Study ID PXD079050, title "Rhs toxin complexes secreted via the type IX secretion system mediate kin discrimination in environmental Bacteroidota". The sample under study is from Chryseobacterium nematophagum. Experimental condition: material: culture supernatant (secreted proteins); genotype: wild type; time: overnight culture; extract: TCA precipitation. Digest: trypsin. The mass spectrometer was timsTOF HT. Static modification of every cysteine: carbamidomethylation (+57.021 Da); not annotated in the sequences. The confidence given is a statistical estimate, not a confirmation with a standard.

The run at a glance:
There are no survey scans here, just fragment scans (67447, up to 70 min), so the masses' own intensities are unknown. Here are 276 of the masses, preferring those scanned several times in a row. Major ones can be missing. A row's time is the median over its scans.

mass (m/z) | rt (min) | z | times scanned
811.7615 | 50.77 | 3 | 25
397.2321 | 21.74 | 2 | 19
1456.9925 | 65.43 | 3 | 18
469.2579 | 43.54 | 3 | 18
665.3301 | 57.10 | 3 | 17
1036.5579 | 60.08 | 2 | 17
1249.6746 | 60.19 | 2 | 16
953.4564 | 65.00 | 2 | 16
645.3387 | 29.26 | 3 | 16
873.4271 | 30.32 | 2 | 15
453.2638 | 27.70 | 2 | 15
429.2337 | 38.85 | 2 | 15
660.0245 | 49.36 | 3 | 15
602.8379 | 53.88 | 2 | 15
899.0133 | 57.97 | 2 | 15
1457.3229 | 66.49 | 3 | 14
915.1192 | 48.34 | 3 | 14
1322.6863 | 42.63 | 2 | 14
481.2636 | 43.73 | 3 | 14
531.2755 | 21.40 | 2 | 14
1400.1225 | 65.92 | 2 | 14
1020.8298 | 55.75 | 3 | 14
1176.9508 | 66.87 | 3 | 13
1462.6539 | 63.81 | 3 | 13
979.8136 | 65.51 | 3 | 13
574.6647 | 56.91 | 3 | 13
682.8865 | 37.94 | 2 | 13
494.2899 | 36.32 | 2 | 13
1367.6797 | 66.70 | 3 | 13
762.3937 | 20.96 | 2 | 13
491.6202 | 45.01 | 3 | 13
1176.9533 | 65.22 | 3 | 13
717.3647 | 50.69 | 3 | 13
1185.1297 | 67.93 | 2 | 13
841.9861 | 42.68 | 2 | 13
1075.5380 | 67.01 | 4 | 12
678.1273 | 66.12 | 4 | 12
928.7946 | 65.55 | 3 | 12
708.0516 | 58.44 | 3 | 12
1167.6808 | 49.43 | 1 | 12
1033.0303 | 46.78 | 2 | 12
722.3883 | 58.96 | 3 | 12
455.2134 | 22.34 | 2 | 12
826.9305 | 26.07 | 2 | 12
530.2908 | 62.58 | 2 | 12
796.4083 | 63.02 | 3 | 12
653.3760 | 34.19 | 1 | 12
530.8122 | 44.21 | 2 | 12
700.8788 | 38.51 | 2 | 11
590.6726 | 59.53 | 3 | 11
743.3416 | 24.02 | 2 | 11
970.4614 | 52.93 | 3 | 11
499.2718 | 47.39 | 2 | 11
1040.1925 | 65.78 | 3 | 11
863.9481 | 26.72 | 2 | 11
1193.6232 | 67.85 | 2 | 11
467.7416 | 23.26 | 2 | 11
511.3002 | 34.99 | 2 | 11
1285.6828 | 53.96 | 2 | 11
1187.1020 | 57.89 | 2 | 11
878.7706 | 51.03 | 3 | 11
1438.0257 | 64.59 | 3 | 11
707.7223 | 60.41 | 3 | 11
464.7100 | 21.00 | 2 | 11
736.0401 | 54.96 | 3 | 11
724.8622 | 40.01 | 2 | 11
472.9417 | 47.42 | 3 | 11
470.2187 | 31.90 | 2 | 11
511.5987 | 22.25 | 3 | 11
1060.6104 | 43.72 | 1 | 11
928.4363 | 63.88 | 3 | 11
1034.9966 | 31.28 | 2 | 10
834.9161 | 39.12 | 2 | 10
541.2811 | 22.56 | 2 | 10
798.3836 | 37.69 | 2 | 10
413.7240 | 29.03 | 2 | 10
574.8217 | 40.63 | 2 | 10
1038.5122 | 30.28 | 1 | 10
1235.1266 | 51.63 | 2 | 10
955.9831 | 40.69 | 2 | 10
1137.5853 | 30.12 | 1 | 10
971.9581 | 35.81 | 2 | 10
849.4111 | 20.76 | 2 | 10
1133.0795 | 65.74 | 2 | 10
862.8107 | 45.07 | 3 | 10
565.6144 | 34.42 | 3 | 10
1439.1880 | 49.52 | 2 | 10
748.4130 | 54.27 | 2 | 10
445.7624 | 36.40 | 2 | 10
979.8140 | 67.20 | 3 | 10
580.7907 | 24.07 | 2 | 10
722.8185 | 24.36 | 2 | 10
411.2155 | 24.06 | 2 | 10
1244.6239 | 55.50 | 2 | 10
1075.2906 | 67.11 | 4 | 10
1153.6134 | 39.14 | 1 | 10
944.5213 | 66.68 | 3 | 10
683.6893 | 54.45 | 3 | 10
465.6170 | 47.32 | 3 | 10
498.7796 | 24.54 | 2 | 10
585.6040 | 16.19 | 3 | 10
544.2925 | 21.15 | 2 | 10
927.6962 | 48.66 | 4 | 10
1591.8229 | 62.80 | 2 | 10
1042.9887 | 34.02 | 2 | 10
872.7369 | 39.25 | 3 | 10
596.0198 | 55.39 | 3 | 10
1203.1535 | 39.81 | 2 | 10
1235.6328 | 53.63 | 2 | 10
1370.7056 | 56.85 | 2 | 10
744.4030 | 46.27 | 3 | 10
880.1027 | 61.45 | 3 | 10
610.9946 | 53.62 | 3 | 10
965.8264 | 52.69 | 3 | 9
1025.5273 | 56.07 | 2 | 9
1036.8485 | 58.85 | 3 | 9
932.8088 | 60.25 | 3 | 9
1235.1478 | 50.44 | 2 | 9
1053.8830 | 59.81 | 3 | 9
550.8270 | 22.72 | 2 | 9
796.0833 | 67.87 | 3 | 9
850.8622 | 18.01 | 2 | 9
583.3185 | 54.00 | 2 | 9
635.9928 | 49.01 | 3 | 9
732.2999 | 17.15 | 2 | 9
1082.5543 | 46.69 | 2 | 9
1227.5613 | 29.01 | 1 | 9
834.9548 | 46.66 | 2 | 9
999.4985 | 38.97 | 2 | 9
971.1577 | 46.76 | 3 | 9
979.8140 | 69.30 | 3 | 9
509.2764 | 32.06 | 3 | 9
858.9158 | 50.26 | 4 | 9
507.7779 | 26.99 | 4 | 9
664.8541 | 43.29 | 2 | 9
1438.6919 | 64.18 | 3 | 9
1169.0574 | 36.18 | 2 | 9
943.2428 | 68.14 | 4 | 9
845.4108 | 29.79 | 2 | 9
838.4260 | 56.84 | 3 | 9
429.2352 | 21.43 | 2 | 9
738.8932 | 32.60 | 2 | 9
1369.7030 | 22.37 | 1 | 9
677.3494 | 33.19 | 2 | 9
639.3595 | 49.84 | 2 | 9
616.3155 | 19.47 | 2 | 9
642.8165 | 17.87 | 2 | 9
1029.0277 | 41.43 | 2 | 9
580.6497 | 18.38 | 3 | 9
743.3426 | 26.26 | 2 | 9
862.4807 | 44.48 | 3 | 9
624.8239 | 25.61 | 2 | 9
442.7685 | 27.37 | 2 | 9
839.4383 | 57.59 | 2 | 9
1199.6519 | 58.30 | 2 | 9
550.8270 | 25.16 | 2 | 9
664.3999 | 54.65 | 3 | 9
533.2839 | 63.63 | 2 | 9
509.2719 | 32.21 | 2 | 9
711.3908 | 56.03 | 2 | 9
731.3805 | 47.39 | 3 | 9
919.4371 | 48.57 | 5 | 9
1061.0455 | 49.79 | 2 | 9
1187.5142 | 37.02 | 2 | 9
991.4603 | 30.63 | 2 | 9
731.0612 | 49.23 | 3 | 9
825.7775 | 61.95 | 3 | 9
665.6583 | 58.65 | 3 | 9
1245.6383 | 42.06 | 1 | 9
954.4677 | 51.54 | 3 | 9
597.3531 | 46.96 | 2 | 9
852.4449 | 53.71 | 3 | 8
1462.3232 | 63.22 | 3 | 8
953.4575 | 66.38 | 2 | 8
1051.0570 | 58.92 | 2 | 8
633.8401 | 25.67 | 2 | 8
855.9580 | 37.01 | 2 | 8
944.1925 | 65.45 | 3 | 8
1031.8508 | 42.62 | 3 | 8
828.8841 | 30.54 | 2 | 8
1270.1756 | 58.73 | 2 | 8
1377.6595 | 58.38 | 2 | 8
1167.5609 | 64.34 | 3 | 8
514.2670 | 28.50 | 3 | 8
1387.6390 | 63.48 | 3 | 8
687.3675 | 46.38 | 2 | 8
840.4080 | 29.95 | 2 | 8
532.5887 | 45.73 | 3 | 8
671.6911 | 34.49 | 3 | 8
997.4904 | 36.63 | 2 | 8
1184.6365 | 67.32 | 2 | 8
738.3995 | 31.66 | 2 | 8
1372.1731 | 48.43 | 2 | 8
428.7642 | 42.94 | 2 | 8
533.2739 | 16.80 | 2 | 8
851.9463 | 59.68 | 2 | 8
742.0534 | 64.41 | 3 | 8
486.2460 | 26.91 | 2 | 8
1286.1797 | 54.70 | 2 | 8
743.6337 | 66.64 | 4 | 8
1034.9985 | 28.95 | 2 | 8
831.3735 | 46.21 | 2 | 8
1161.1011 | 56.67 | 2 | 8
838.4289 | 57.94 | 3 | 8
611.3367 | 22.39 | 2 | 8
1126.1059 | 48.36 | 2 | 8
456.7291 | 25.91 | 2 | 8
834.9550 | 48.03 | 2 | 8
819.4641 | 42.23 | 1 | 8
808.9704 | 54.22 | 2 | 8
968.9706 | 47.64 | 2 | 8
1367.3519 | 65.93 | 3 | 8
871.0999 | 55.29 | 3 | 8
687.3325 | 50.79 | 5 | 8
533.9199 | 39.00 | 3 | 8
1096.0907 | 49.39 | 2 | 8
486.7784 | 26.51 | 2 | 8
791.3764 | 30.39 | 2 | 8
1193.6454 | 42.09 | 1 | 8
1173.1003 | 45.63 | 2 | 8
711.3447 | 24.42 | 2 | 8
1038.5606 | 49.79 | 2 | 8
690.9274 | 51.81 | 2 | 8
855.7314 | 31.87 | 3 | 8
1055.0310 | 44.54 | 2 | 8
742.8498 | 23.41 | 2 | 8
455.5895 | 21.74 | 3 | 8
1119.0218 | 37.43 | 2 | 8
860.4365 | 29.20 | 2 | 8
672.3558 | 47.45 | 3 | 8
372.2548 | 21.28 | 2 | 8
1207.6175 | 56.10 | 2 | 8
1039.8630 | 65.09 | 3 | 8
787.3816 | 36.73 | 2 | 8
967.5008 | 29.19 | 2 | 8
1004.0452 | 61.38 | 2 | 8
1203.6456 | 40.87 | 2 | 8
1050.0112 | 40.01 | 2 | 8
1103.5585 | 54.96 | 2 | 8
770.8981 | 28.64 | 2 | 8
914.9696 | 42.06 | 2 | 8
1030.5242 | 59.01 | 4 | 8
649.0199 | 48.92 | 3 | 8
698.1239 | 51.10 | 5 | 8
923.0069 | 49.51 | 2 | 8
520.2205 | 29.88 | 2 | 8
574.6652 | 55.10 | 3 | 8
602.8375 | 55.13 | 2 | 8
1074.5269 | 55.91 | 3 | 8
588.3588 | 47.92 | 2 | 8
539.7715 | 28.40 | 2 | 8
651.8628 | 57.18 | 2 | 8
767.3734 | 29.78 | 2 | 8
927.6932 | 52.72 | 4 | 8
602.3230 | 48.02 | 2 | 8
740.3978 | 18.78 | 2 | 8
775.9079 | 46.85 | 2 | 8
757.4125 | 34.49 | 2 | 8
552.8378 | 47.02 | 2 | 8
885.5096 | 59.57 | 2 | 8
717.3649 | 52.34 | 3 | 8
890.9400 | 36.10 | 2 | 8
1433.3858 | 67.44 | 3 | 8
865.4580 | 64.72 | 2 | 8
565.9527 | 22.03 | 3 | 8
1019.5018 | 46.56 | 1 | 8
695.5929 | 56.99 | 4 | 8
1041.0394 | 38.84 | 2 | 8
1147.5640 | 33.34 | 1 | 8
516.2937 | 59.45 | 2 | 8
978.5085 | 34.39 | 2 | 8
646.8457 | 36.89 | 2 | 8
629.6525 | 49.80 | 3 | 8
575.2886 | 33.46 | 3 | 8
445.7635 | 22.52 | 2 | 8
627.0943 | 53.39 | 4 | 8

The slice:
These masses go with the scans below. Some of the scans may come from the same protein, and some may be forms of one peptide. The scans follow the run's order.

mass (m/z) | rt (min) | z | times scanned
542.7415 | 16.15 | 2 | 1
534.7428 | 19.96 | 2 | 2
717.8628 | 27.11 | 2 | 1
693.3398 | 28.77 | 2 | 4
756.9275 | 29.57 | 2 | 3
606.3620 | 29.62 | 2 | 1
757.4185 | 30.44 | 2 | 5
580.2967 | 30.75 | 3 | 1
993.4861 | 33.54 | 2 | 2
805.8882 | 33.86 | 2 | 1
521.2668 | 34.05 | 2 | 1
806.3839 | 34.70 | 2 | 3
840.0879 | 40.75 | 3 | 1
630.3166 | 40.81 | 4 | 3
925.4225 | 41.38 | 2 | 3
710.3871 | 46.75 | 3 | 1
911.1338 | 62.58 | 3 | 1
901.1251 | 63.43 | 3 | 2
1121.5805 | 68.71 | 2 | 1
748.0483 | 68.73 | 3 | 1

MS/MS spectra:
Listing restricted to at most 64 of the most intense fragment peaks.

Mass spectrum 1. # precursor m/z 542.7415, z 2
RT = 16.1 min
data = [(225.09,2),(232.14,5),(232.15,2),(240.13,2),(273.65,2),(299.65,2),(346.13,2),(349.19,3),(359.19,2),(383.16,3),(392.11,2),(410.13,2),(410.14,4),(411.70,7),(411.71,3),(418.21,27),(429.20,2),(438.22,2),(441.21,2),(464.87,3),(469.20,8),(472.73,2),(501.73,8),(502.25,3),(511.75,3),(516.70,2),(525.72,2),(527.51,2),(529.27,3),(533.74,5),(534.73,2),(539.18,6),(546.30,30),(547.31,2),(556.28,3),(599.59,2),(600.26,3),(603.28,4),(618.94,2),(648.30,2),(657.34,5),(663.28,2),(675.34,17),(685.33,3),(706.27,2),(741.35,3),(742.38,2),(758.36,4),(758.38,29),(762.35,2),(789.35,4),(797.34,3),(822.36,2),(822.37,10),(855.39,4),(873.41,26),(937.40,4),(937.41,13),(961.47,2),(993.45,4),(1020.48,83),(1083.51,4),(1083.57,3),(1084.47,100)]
Best hit: FDM[Oxidation]EKGEGR [firm]
From: DUF255 domain-containing protein (D1632_07470, A0A3M7L9K7)
Ion assignments: {"y2": 232.14, "y4": 418.21, "y5": 546.30, "y5++": 273.65, "y6": 675.34, "y7": 822.37, "y7++": 411.70, "y8": 937.41, "y8++": 469.20, "b3": 410.13, "b4": 539.18, "y5-NH3": 529.27, "y6-H2O": 657.34, "y7-CH4SO": 758.38, "y8-CH4SO": 873.41, "b5-CH4SO": 603.28, "b6-H2O": 706.27, "parent-H2O++": 533.74, "parent": 1084.47, "DM[Oxidation]E internal": 392.11}

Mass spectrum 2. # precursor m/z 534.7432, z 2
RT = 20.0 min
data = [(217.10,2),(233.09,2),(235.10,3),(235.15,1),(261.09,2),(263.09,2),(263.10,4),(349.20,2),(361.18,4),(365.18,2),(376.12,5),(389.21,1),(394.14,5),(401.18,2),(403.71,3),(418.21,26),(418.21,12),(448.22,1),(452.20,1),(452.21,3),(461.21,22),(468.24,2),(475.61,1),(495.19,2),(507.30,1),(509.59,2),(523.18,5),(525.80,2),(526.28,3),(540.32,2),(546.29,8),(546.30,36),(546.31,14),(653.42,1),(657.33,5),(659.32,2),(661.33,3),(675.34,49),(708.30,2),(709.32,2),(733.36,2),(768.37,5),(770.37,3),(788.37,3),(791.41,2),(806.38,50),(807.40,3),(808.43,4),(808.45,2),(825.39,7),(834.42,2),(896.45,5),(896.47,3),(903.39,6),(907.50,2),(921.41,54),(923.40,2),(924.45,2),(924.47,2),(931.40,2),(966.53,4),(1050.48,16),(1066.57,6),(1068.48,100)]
Against scan 1, the neutral mass is about 16.00 Da lighter. Recurring here: that scan's y4, y5 and y6. Moved by the same mass, divided by the ion's charge: that scan's b3 to 394.14, b4 to 523.18, y7 to 806.38, y8 to 921.41, y8++ to 461.21.
Best hit: FDMEKGEGR [firm]
From: DUF255 domain-containing protein (D1632_07470, A0A3M7L9K7)
Ion assignments: {"y3": 361.18, "y4": 418.21, "y5": 546.30, "y6": 675.34, "y7": 806.38, "y8": 921.41, "y8++": 461.21, "b2": 263.10, "b3": 394.14, "b4": 523.18, "b6": 708.30, "y4-NH3": 401.18, "y6-H2O": 657.33, "y7-H2O": 788.37, "y8-H2O": 903.39, "y8-H2O++": 452.21, "a2": 235.10, "a4": 495.19, "parent": 1068.48, "ME internal": 261.09}

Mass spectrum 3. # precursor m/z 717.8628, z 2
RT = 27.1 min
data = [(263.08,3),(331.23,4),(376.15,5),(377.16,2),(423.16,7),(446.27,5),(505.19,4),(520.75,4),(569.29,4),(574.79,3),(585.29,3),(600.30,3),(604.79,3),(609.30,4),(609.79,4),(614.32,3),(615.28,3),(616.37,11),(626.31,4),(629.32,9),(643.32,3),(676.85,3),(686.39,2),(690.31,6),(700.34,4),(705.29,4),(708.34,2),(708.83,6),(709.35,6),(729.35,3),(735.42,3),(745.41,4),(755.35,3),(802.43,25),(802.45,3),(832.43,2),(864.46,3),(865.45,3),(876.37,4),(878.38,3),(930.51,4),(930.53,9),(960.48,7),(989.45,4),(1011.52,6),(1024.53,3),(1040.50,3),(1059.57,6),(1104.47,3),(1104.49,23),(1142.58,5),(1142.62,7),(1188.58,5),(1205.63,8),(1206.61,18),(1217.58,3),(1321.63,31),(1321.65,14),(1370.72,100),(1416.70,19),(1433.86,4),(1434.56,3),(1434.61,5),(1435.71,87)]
Best hit: IDM[Oxidation]EKGEGLDLAK [firm]
From: Thioredoxin family protein (D1632_08000, A0A3M7LBY7)
Ion assignments: {"y3": 331.23, "y4": 446.27, "y6": 616.37, "y7": 745.41, "y8": 802.43, "y9": 930.53, "y10": 1059.57, "y11": 1206.61, "y12": 1321.63, "b3": 376.15, "b4": 505.19, "b6": 690.31, "b8": 876.37, "b9": 989.45, "b10": 1104.49, "b11": 1217.58, "b11++": 609.30, "y11-H2O": 1188.58, "b5-H2O": 615.28, "b6-CH4SO": 626.31, "b10-CH4SO": 1040.50, "parent-NH3++": 709.35}

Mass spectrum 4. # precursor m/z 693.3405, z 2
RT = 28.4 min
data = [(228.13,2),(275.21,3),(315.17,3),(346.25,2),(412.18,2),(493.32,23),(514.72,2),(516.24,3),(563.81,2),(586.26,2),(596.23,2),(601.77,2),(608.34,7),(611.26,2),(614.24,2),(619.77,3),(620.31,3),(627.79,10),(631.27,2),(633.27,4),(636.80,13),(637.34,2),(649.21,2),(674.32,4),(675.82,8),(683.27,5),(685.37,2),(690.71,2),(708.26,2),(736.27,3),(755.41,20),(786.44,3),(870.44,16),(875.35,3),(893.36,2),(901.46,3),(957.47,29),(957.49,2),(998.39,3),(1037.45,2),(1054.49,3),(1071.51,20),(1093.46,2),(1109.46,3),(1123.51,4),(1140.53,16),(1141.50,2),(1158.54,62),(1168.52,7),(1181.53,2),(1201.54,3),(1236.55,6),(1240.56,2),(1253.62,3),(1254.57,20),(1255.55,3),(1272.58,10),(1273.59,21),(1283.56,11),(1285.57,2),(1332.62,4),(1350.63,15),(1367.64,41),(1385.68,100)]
Best hit: LNSNSDFDFAKK [firm]
From: DUF255 domain-containing protein (D1632_07470, A0A3M7L9K7)
Ion assignments: {"y2": 275.21, "y3": 346.25, "y4": 493.32, "y5": 608.34, "y6": 755.41, "y7": 870.44, "y8": 957.47, "y9": 1071.51, "y10": 1158.54, "y11": 1272.58, "y11++": 636.80, "b2": 228.13, "b3": 315.17, "b5": 516.24, "b6": 631.27, "b8": 893.36, "y9-NH3": 1054.49, "y10-H2O": 1140.53, "y10-NH3": 1141.50, "y11-H2O": 1254.57, "y11-NH3": 1255.55, "y11-H2O++": 627.79, "b4-NH3": 412.18, "b6-NH3": 614.24, "b8-H2O": 875.35, "b10-H2O": 1093.46, "parent": 1385.68}

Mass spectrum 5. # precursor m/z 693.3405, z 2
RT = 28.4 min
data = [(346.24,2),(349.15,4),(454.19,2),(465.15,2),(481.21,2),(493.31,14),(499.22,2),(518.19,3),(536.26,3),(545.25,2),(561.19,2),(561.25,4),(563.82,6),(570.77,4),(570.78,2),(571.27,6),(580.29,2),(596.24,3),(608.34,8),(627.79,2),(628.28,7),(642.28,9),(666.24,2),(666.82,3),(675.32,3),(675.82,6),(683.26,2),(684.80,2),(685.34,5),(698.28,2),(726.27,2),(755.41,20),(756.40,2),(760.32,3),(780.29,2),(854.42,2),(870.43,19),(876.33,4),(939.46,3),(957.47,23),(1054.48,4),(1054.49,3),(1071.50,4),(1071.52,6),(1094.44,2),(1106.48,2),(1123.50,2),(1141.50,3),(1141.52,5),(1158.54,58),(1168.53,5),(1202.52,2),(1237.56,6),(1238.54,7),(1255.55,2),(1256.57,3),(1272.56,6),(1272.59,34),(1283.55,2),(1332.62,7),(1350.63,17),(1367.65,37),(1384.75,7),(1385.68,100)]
The same precursor as scan 4 and at about the same time. The peaks in common include scan 4's y4, y5, y6, y7, y8, y9, y10 and y11.
Best hit: LNSNSDFDFAKK [firm]
From: DUF255 domain-containing protein (D1632_07470, A0A3M7L9K7)
Ion assignments: {"y3": 346.24, "y4": 493.31, "y5": 608.34, "y6": 755.41, "y7": 870.43, "y8": 957.47, "y9": 1071.52, "y9++": 536.26, "y10": 1158.54, "y11": 1272.59, "y8-H2O": 939.46, "y9-NH3": 1054.49, "y10-NH3": 1141.52, "y10-H2O++": 570.77, "y10-NH3++": 571.27, "y11-NH3": 1255.55, "y11-H2O++": 627.79, "y11-NH3++": 628.28, "b5-NH3": 499.22, "b7-H2O": 760.32, "b8-NH3": 876.33, "b10-NH3": 1094.44, "parent": 1385.68, "FDFA internal": 481.21}

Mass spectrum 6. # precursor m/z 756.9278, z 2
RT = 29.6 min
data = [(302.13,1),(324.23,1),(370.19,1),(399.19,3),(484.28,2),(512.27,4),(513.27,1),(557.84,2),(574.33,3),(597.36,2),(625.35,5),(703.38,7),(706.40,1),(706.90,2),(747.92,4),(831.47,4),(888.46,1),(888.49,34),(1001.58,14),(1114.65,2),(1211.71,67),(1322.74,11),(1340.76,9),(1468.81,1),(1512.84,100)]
Best hit: TAEPLIGKENAITR [firm]
From: DUF255 domain-containing protein (D1632_07470, A0A3M7L9K7)
Ion assignments: {"y5": 574.33, "y6": 703.38, "y7": 831.47, "y8": 888.49, "y9": 1001.58, "y10": 1114.65, "y10++": 557.84, "y11": 1211.71, "y12": 1340.76, "y13++": 706.40, "b3": 302.13, "b4": 399.19, "b5": 512.27, "b6": 625.35, "y11-H2O++": 597.36, "y12-H2O": 1322.74, "a5": 484.28, "parent-H2O++": 747.92, "parent": 1512.84, "PLI internal": 324.23, "y13++ isotope": 706.90}

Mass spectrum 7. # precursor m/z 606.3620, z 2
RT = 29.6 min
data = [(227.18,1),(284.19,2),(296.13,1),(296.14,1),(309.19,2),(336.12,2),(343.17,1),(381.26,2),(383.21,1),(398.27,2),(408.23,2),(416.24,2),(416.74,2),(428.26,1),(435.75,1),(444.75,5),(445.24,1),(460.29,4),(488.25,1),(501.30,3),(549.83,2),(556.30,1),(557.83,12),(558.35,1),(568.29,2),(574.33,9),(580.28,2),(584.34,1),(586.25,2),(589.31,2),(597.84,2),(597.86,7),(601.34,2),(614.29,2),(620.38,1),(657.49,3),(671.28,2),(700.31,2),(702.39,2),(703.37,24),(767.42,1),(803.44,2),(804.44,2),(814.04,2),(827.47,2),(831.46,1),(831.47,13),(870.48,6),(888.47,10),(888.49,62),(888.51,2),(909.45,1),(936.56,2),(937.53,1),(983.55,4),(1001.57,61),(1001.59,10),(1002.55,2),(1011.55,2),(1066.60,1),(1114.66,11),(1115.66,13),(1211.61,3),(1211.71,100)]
Relative to scan 6, the neutral mass is about 301.13 Da lighter. Shared peaks include that scan's y5, y6, y7, y8, y9, y10 and y10++.
Best hit: PLIGKENAITR [firm]
From: DUF255 domain-containing protein (D1632_07470, A0A3M7L9K7)
Ion assignments: {"y4": 460.29, "y5": 574.33, "y6": 703.37, "y7": 831.47, "y7++": 416.24, "y8": 888.49, "y8++": 444.75, "y9": 1001.57, "y10": 1114.66, "y10++": 557.83, "b4": 381.26, "b9": 936.56, "y8-H2O": 870.48, "b6-H2O": 620.38, "parent-NH3++": 597.84, "parent": 1211.71, "LI internal": 227.18, "IGKE internal": 428.26, "y7++ isotope": 416.74, "y10 isotope": 1115.66}

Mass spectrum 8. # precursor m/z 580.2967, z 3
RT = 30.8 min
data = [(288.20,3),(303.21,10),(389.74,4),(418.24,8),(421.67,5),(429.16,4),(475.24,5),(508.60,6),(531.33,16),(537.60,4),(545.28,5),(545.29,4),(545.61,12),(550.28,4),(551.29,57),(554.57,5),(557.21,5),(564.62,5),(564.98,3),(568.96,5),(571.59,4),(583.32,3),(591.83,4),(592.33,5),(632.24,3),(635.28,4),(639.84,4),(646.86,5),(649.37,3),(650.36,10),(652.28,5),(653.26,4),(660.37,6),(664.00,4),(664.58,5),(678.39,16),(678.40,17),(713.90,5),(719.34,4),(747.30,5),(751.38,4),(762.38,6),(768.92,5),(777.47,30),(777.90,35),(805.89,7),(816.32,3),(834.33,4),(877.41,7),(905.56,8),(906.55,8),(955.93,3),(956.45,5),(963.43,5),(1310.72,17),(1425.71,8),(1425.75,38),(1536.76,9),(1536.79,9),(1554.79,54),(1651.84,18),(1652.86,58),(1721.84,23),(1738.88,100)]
Best hit: SPEDQNYKVFLDRK [firm]
From: DUF255 domain-containing protein (D1632_07470, A0A3M7L9K7)
Ion assignments: {"y2": 303.21, "y3": 418.24, "y4": 531.33, "y5": 678.39, "y6": 777.47, "y7": 905.56, "y9++": 591.83, "y10": 1310.72, "y11": 1425.75, "y12": 1554.79, "y12++": 777.90, "y13": 1651.84, "y13+++": 551.29, "b4": 429.16, "b5": 557.21, "b7": 834.33, "y9-NH3++": 583.32, "y10-H2O++": 646.86, "y12-H2O": 1536.79, "b6-H2O": 653.26, "b7-H2O": 816.32, "parent": 1738.88, "y9++ isotope": 592.33}

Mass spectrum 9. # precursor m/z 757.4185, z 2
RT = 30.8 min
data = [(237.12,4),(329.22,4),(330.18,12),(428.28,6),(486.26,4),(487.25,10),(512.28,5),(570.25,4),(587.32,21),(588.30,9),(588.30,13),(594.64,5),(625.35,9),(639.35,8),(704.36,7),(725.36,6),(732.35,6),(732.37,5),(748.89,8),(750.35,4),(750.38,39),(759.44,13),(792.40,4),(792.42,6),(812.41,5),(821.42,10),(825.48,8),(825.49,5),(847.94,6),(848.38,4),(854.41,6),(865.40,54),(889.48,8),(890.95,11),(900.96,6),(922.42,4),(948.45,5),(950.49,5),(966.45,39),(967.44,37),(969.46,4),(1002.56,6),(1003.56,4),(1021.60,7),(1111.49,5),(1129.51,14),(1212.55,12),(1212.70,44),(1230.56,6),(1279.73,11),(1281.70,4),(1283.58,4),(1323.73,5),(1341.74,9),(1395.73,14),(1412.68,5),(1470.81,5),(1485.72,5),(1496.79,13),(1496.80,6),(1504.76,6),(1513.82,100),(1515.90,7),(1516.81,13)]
Best hit: TAEPLIGKEN[Deamidated]AITR [tentative]
From: DUF255 domain-containing protein (D1632_07470, A0A3M7L9K7), if the peptide is right
Ion assignments: {"y6": 704.36, "y8": 889.48, "y9": 1002.56, "y11": 1212.70, "y12": 1341.74, "b5": 512.28, "b6": 625.35, "y12-H2O": 1323.73, "y13-NH3": 1395.73, "parent": 1513.82}

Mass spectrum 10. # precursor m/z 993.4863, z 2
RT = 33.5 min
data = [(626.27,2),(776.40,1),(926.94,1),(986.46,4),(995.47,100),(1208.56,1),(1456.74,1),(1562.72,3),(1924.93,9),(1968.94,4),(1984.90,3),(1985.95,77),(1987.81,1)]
Best hit: KNENYANTDTLANLYNK [tentative]
From: Thioredoxin family protein (D1632_08000, A0A3M7LBY7), if the peptide is right
Ion assignments: {"b14": 1562.72, "parent": 1985.95}

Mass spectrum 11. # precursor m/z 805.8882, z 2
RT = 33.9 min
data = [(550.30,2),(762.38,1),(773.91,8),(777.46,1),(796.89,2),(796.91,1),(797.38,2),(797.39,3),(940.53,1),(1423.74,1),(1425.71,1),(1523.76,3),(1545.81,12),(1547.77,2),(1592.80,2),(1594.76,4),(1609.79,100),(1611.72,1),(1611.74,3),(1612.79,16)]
Relative to scan 8, this peptide measures about 128.11 Da lighter. Moved by the same mass: that scan's y5 to 550.30 (y4 here), y7 to 777.46 (y6 here), y13 to 1523.76 (y12 here).
Best hit: SPEDQNYKVFLDR [good]
From: DUF255 domain-containing protein (D1632_07470, A0A3M7L9K7)
Ion assignments: {"y4": 550.30, "y6": 777.46, "y7": 940.53, "y12": 1523.76, "y12++": 762.38, "parent-H2O++": 796.89, "parent-NH3++": 797.38, "parent-H2O++ isotope": 797.39}

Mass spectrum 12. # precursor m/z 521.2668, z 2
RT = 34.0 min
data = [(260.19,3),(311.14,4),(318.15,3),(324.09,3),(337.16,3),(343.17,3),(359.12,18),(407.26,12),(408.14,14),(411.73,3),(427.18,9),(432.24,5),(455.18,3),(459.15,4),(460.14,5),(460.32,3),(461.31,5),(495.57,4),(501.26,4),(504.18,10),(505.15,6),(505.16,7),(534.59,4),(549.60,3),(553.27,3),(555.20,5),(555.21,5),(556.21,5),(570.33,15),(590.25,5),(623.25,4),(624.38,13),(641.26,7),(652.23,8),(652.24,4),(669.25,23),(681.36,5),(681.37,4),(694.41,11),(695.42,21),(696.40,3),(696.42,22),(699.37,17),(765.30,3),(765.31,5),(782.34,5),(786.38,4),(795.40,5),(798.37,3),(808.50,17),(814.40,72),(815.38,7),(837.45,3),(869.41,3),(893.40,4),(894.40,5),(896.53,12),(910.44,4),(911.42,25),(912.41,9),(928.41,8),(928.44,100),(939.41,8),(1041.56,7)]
Best hit: INDEYFIK [firm]
From: DUF255 domain-containing protein (D1632_07470, A0A3M7L9K7)
Ion assignments: {"y2": 260.19, "y3": 407.26, "y4": 570.33, "y5": 699.37, "y6": 814.40, "y7": 928.44, "b3": 343.17, "b6": 782.34, "y5-H2O": 681.36, "y7-H2O": 910.44, "y7-NH3": 911.42, "b4-NH3": 455.18, "b6-NH3": 765.31, "YF internal": 311.14, "NDE internal": 359.12, "DEY internal": 408.14, "EYFI internal": 553.27}

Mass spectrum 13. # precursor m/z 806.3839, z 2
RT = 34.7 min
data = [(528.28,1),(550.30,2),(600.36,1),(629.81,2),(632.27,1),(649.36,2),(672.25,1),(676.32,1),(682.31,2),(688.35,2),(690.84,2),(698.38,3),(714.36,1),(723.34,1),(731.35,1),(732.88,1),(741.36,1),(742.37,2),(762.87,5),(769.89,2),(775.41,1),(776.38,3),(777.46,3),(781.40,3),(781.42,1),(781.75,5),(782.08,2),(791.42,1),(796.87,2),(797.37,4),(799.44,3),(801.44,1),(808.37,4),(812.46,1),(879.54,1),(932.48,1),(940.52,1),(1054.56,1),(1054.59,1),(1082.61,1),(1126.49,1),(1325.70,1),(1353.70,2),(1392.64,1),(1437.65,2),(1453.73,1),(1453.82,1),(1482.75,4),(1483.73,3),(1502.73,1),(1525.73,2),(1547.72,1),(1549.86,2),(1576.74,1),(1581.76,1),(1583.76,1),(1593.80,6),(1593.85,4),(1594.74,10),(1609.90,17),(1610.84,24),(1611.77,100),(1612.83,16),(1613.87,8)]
Against scan 11, this peptide measures about 0.99 Da heavier. Recurring here: that scan's y4, y6 and y7. Moved by the same mass, divided by the ion's charge: scan 11's y12++ to 762.87.
Best hit: SPEDQ[Deamidated]NYKVFLDR [fair]; else SPEDQN[Deamidated]YKVFLDR [speculative]
From: DUF255 domain-containing protein (D1632_07470, A0A3M7L9K7)
Ion assignments, taking the likeliest candidate: {"y4": 550.30, "y5": 649.36, "y6": 777.46, "y7": 940.52, "y8": 1054.56, "y11++": 714.36, "y12++": 762.87, "b6": 672.25, "b12": 1437.65, "parent-H2O++": 797.37, "parent": 1611.77}

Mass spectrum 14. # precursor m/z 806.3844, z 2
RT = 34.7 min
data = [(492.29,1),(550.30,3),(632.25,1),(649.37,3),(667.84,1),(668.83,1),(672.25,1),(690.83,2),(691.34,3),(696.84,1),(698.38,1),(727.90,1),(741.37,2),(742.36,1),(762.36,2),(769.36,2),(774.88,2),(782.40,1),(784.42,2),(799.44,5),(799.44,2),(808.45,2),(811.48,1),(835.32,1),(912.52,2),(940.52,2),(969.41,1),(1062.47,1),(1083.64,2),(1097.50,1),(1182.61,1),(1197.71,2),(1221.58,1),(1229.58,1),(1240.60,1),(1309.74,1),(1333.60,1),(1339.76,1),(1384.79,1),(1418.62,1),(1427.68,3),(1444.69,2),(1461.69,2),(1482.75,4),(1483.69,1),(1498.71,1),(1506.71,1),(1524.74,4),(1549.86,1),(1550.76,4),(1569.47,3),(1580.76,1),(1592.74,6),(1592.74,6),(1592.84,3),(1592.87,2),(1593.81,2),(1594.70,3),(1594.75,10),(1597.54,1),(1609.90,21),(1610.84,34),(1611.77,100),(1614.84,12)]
Best hit: SPEDQ[Deamidated]NYKVFLDR [speculative]; else SPEDQN[Deamidated]YKVFLDR [speculative]
From: DUF255 domain-containing protein (D1632_07470, A0A3M7L9K7), if the peptide is right
Ion assignments, taking the likeliest candidate: {"y4": 550.30, "y5": 649.37, "y7": 940.52, "y11": 1427.68, "y12": 1524.74, "b6": 672.25, "b7": 835.32, "b9": 1062.47, "y12-H2O": 1506.71, "parent": 1611.77}

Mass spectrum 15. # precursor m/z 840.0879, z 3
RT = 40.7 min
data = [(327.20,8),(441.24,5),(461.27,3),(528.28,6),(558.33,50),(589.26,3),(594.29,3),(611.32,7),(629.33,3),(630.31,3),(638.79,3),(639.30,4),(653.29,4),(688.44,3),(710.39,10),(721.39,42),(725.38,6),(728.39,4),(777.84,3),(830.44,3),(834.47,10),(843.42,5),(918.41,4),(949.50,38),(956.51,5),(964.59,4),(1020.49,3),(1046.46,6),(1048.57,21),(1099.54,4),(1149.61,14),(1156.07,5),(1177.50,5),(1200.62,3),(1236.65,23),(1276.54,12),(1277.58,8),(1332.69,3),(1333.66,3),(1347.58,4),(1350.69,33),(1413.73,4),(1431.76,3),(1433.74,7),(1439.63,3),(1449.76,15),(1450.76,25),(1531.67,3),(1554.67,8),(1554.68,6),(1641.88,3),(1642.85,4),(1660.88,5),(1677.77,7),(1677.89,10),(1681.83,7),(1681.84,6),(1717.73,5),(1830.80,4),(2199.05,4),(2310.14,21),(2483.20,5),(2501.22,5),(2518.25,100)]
Best hit: AHLTDDQHQMVYDYLISVNKK [firm]
From: Cytochrome C (D1631_04240, A0A3M7TCC1)
Ion assignments: {"y6": 688.44, "y8": 964.59, "y19": 2310.14, "b6": 653.29, "b8": 918.41, "b9": 1046.46, "b10": 1177.50, "b10++": 589.26, "b11++": 638.79, "b12": 1439.63, "b13": 1554.67, "b13++": 777.84, "b14": 1717.73, "b15": 1830.80, "y5-NH3": 558.33, "y12-NH3++": 728.39, "parent": 2518.25, "b11++ isotope": 639.30}
Looks chimeric with: NIVNSTVDIYPSQVK [z=2] - b3 327.20, b4 441.24, y4 461.27, b5 528.28, b6 629.33, y6 721.39, y7 834.47, b8 843.42, y8 949.50, b9 956.51, y9 1048.57, y10 1149.61, y11 1236.65, y12 1350.69, y13 1449.76

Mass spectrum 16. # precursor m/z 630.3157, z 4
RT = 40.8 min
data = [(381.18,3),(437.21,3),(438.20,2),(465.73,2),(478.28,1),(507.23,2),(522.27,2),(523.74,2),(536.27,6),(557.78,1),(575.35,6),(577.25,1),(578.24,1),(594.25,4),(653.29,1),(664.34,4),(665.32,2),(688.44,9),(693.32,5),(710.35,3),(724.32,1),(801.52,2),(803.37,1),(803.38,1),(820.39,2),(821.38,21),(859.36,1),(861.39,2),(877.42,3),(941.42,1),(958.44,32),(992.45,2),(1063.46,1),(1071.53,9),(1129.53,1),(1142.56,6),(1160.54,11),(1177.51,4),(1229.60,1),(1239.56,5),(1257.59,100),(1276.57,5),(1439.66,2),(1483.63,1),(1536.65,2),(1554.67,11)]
The same neutral mass as scan 15, in a different charge state and at about the same time. Recurring here: scan 15's b6, b10, b12, b13 and y6.
Best hit: AHLTDDQHQMVYDYLISVNKK [good]
From: Cytochrome C (D1631_04240, A0A3M7TCC1)
Ion assignments: {"y5": 575.35, "y6": 688.44, "y7": 801.52, "b6": 653.29, "b9++": 523.74, "b10": 1177.51, "b11": 1276.57, "b12": 1439.66, "b13": 1554.67, "b14++": 859.36, "b13-H2O": 1536.65}

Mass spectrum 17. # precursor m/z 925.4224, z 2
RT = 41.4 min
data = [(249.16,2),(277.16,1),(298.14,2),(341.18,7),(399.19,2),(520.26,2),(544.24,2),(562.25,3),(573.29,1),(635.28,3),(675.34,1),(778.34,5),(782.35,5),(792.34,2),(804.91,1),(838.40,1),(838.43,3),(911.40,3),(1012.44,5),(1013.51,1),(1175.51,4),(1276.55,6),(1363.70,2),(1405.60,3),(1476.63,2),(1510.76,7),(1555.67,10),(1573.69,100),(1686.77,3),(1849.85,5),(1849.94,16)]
Best hit: YLPAETYTEFDNQMK [firm]
From: DUF255 domain-containing protein (D1632_07470, A0A3M7L9K7)
Ion assignments: {"y4": 520.26, "y5": 635.28, "y6": 782.35, "y7": 911.40, "y8": 1012.44, "y9": 1175.51, "y10": 1276.55, "y11": 1405.60, "y12": 1476.63, "y13": 1573.69, "y14": 1686.77, "b2": 277.16, "b6": 675.34, "b7": 838.40, "y13-H2O++": 778.34, "b13-NH3": 1555.67, "a2": 249.16, "parent": 1849.85, "PAE internal": 298.14, "PAET internal": 399.19, "PAETY internal": 562.25}

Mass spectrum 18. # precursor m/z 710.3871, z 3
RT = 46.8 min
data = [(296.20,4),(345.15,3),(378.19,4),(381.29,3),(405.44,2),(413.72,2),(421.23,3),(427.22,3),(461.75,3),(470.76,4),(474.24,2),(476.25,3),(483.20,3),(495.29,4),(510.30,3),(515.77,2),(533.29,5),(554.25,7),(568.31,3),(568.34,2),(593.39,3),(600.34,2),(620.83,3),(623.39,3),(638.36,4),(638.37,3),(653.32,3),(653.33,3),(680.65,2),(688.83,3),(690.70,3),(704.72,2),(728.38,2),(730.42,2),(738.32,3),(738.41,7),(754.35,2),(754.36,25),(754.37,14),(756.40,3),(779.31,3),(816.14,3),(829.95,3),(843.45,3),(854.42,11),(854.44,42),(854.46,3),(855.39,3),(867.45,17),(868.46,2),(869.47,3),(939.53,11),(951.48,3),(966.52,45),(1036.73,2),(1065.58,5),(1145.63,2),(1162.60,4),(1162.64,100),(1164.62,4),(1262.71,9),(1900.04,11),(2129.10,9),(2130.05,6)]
Best hit: TQDKPGQVLPVVITVYEDK [firm]
From: Large ribosomal subunit protein uL11 (rplK, A0A3M7L9A4)
Ion assignments: {"y4": 554.25, "y5": 653.32, "y6": 754.36, "y7": 867.45, "y8": 966.52, "y9": 1065.58, "y9++": 533.29, "y10": 1162.64, "y11++": 638.36, "y17": 1900.04, "b3": 345.15, "b7++": 378.19, "b8": 854.44, "b12": 1262.71, "b11-H2O": 1145.63, "b14-NH3++": 730.42, "PVV internal": 296.20, "PGQVL internal": 495.29}

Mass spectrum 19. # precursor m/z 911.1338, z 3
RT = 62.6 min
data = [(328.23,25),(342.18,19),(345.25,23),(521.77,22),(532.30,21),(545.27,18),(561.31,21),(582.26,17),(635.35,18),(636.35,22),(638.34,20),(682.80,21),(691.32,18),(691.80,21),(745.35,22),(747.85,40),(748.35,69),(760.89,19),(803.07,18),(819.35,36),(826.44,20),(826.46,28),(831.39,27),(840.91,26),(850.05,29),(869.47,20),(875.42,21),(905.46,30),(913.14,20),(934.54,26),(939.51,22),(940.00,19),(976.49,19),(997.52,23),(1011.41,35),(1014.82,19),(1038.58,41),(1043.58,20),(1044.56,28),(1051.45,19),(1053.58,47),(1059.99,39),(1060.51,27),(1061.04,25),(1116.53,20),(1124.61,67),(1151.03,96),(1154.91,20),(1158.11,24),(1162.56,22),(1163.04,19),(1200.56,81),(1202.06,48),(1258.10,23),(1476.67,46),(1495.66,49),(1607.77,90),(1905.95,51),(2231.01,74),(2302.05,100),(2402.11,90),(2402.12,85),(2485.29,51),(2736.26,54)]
Best hit: SVM[Oxidation]RGETPENTYILANLFFLTGNK [tentative]
From: DUF255 domain-containing protein (D1632_07470, A0A3M7L9K7), if the peptide is right
Ion assignments: {"y7": 826.44, "y8": 939.51, "y9": 1053.58, "y10": 1124.61, "b13++": 747.85, "b14": 1607.77, "b17": 1905.95, "b12-NH3++": 682.80, "b13-H2O": 1476.67, "b15-NH3++": 831.39, "parent-NH3+++": 905.46}

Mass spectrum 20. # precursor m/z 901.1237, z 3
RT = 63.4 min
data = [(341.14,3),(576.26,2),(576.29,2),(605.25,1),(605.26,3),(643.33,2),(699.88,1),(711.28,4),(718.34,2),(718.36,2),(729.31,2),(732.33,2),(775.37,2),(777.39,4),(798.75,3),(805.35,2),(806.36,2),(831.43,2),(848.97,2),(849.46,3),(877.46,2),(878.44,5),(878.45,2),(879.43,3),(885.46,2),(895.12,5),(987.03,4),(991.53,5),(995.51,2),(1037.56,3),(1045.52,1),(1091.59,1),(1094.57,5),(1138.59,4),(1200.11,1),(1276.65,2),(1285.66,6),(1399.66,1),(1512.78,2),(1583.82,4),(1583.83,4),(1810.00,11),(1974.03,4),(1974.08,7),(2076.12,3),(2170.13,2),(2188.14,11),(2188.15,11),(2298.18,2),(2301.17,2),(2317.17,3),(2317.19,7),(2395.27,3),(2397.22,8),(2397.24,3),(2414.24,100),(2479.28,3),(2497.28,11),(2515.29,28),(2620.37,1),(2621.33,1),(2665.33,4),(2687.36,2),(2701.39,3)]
Best hit: GETPENTYILANLFFLTGNKEMAK [firm]
From: DUF255 domain-containing protein (D1632_07470, A0A3M7L9K7)
Ion assignments: {"y7": 777.39, "y8": 878.44, "y9": 991.53, "y10": 1138.59, "y11": 1285.66, "y11++": 643.33, "y12++": 699.88, "y13": 1512.78, "y14": 1583.82, "y15++": 848.97, "y16": 1810.00, "y17++": 987.03, "y18++": 1037.56, "y19": 2188.15, "y19++": 1094.57, "y20": 2317.19, "y21": 2414.24, "y22": 2515.29, "b7": 729.31, "y19-H2O": 2170.13, "y21-NH3": 2397.22, "y22-H2O": 2497.28, "b13-NH3": 1399.66, "parent-H2O+++": 895.12, "PEN internal": 341.14, "PENTY internal": 605.26, "PENTYI internal": 718.34, "y15++ isotope": 849.46}

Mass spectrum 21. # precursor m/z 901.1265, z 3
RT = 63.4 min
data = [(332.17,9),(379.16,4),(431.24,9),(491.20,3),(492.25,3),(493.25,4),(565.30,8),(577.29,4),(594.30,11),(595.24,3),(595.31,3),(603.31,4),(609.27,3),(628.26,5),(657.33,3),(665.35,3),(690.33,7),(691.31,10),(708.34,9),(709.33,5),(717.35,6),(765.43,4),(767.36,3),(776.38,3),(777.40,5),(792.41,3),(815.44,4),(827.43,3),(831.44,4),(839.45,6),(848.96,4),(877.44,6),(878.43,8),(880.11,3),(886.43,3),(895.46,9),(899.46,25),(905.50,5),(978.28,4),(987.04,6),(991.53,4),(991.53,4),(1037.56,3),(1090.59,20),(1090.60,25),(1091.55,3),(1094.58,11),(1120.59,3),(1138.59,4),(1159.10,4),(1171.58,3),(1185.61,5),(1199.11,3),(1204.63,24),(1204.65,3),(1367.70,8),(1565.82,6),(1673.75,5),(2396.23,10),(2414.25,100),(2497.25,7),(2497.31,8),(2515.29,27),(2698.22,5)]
The same precursor as scan 20 and at about the same time. Recurring here: scan 20's y9, y10, y15++, y17++, y18++, y19++, y21 and y22.
Best hit: GETPENTYILANLFFLTGNKEMAK [firm]
From: DUF255 domain-containing protein (D1632_07470, A0A3M7L9K7)
Ion assignments: {"y7": 777.40, "y8": 878.43, "y9": 991.53, "y10": 1138.59, "y14++": 792.41, "y15++": 848.96, "y16++": 905.50, "y17++": 987.04, "y18++": 1037.56, "y19++": 1094.58, "y20++": 1159.10, "y21": 2414.25, "y22": 2515.29, "b6": 628.26, "y3-NH3": 332.17, "y10-H2O": 1120.59, "y14-H2O": 1565.82, "y21-H2O": 2396.23, "y21-NH3++": 1199.11, "y22-H2O": 2497.25, "b11-H2O": 1171.58, "parent-NH3+++": 895.46, "NTYI internal": 492.25}

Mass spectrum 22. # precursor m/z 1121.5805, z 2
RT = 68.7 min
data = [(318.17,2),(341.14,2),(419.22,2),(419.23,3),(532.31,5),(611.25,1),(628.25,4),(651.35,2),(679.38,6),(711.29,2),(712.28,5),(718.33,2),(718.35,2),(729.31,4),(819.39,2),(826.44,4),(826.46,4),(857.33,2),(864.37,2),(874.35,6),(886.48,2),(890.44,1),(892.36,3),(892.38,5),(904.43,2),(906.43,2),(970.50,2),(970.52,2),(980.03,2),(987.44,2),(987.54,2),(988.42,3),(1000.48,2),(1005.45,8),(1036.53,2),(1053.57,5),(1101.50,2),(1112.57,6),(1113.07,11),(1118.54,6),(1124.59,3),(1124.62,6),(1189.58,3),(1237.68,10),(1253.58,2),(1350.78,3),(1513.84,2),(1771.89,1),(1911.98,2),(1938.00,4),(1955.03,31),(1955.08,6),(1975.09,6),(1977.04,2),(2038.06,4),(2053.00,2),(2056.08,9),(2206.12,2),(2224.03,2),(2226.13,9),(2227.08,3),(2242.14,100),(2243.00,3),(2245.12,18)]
Against scan 20, the neutral mass is about 459.20 Da lighter. The peaks in common include scan 20's b7. Moved by the same mass: scan 20's y10 to 679.38 (y6 here), y13 to 1053.57 (y9 here), y14 to 1124.62 (y10 here), y16 to 1350.78 (y12 here), y21 to 1955.03 (y17 here).
Best hit: GETPENTYILANLFFLTGNK [firm]
From: DUF255 domain-containing protein (D1632_07470, A0A3M7L9K7)
Ion assignments: {"y3": 318.17, "y4": 419.23, "y5": 532.31, "y6": 679.38, "y7": 826.44, "y9": 1053.57, "y10": 1124.62, "y11": 1237.68, "y12": 1350.78, "y13": 1513.84, "y17": 1955.03, "y18": 2056.08, "b6": 628.25, "b7": 729.31, "b8": 892.36, "b9": 1005.45, "b10": 1118.54, "b11": 1189.58, "y9-NH3": 1036.53, "y17-NH3": 1938.00, "y18-H2O": 2038.06, "b7-H2O": 711.29, "b7-NH3": 712.28, "b8-H2O": 874.35, "b9-H2O": 987.44, "b9-NH3": 988.42, "b10-NH3": 1101.50, "a8": 864.37, "parent-H2O++": 1112.57, "parent-NH3++": 1113.07, "parent": 2242.14, "PEN internal": 341.14}

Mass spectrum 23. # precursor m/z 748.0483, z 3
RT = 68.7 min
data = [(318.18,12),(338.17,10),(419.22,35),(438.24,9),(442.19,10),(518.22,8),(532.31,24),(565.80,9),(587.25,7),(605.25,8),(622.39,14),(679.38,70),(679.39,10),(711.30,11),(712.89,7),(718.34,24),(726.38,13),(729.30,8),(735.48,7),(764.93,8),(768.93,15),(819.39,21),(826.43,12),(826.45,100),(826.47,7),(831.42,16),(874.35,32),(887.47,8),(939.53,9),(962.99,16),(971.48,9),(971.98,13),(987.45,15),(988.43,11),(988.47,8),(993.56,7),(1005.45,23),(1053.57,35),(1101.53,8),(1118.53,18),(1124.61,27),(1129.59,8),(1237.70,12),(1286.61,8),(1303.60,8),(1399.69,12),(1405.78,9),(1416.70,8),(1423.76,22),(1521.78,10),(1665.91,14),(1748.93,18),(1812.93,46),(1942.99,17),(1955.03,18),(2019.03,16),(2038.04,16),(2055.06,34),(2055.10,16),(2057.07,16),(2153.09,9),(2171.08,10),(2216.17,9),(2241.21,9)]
Same neutral mass as scan 22, at another charge and at about the same time. Shared peaks include scan 22's y4, y5, y6, y7, y9, y10, y11 and y17.
Best hit: GETPENTYILANLFFLTGNK [firm]
From: DUF255 domain-containing protein (D1632_07470, A0A3M7L9K7)
Ion assignments: {"y3": 318.18, "y4": 419.22, "y5": 532.31, "y6": 679.38, "y7": 826.45, "y8": 939.53, "y9": 1053.57, "y10": 1124.61, "y11": 1237.70, "y17": 1955.03, "b7": 729.30, "b9": 1005.45, "b10": 1118.53, "b12": 1303.60, "b13": 1416.70, "y18-H2O": 2038.04, "b7-H2O": 711.30, "b8-H2O": 874.35, "b9-H2O": 987.45, "b9-NH3": 988.43, "b13-NH3": 1399.69, "TPEN internal": 442.19, "PENTY internal": 605.25, "PENTYI internal": 718.34}

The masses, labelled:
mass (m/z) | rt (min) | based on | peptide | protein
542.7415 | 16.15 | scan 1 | FDM[Oxidation]EKGEGR | DUF255 domain-containing protein (A0A3M7L9K7)
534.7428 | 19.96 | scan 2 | FDMEKGEGR | DUF255 domain-containing protein (A0A3M7L9K7)
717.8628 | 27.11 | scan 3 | IDM[Oxidation]EKGEGLDLAK | Thioredoxin family protein (A0A3M7LBY7)
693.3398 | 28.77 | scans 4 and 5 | LNSNSDFDFAKK | DUF255 domain-containing protein (A0A3M7L9K7)
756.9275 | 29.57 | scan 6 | TAEPLIGKENAITR | DUF255 domain-containing protein (A0A3M7L9K7)
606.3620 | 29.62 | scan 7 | PLIGKENAITR | DUF255 domain-containing protein (A0A3M7L9K7)
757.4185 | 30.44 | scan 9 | TAEPLIGKEN[Deamidated]AITR (only a guess) | DUF255 domain-containing protein (A0A3M7L9K7), if the peptide is right
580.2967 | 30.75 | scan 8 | SPEDQNYKVFLDRK | DUF255 domain-containing protein (A0A3M7L9K7)
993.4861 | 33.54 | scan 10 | KNENYANTDTLANLYNK (uncertain) | Thioredoxin family protein (A0A3M7LBY7), if the peptide is right
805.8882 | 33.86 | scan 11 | SPEDQNYKVFLDR | DUF255 domain-containing protein (A0A3M7L9K7)
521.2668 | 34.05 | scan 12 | INDEYFIK | DUF255 domain-containing protein (A0A3M7L9K7)
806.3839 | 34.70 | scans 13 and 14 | SPEDQ[Deamidated]NYKVFLDR (site uncertain) | DUF255 domain-containing protein (A0A3M7L9K7)
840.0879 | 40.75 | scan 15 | AHLTDDQHQMVYDYLISVNKK | Cytochrome C (A0A3M7TCC1)
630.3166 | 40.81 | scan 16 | AHLTDDQHQMVYDYLISVNKK | Cytochrome C (A0A3M7TCC1)
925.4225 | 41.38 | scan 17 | YLPAETYTEFDNQMK | DUF255 domain-containing protein (A0A3M7L9K7)
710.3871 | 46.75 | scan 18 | TQDKPGQVLPVVITVYEDK | rplK
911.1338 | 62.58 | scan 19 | SVM[Oxidation]RGETPENTYILANLFFLTGNK (uncertain) | DUF255 domain-containing protein (A0A3M7L9K7), if the peptide is right
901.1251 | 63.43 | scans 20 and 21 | GETPENTYILANLFFLTGNKEMAK | DUF255 domain-containing protein (A0A3M7L9K7)
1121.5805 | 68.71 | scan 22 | GETPENTYILANLFFLTGNK | DUF255 domain-containing protein (A0A3M7L9K7)
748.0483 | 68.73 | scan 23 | GETPENTYILANLFFLTGNK | DUF255 domain-containing protein (A0A3M7L9K7)

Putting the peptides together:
- Scans 1, 2, 4, 5, 6, 7, 8, 11, 12, 13, 17, 20, 21, 22 and 23: 10 peptides of DUF255 domain-containing protein (D1632_07470, A0A3M7L9K7). These scans cover residues 81-89, 162-173, 202-215, 221-235, 251-272 and 340-363 of its 391 residues. Scans 9, 14 and 19 may belong here too.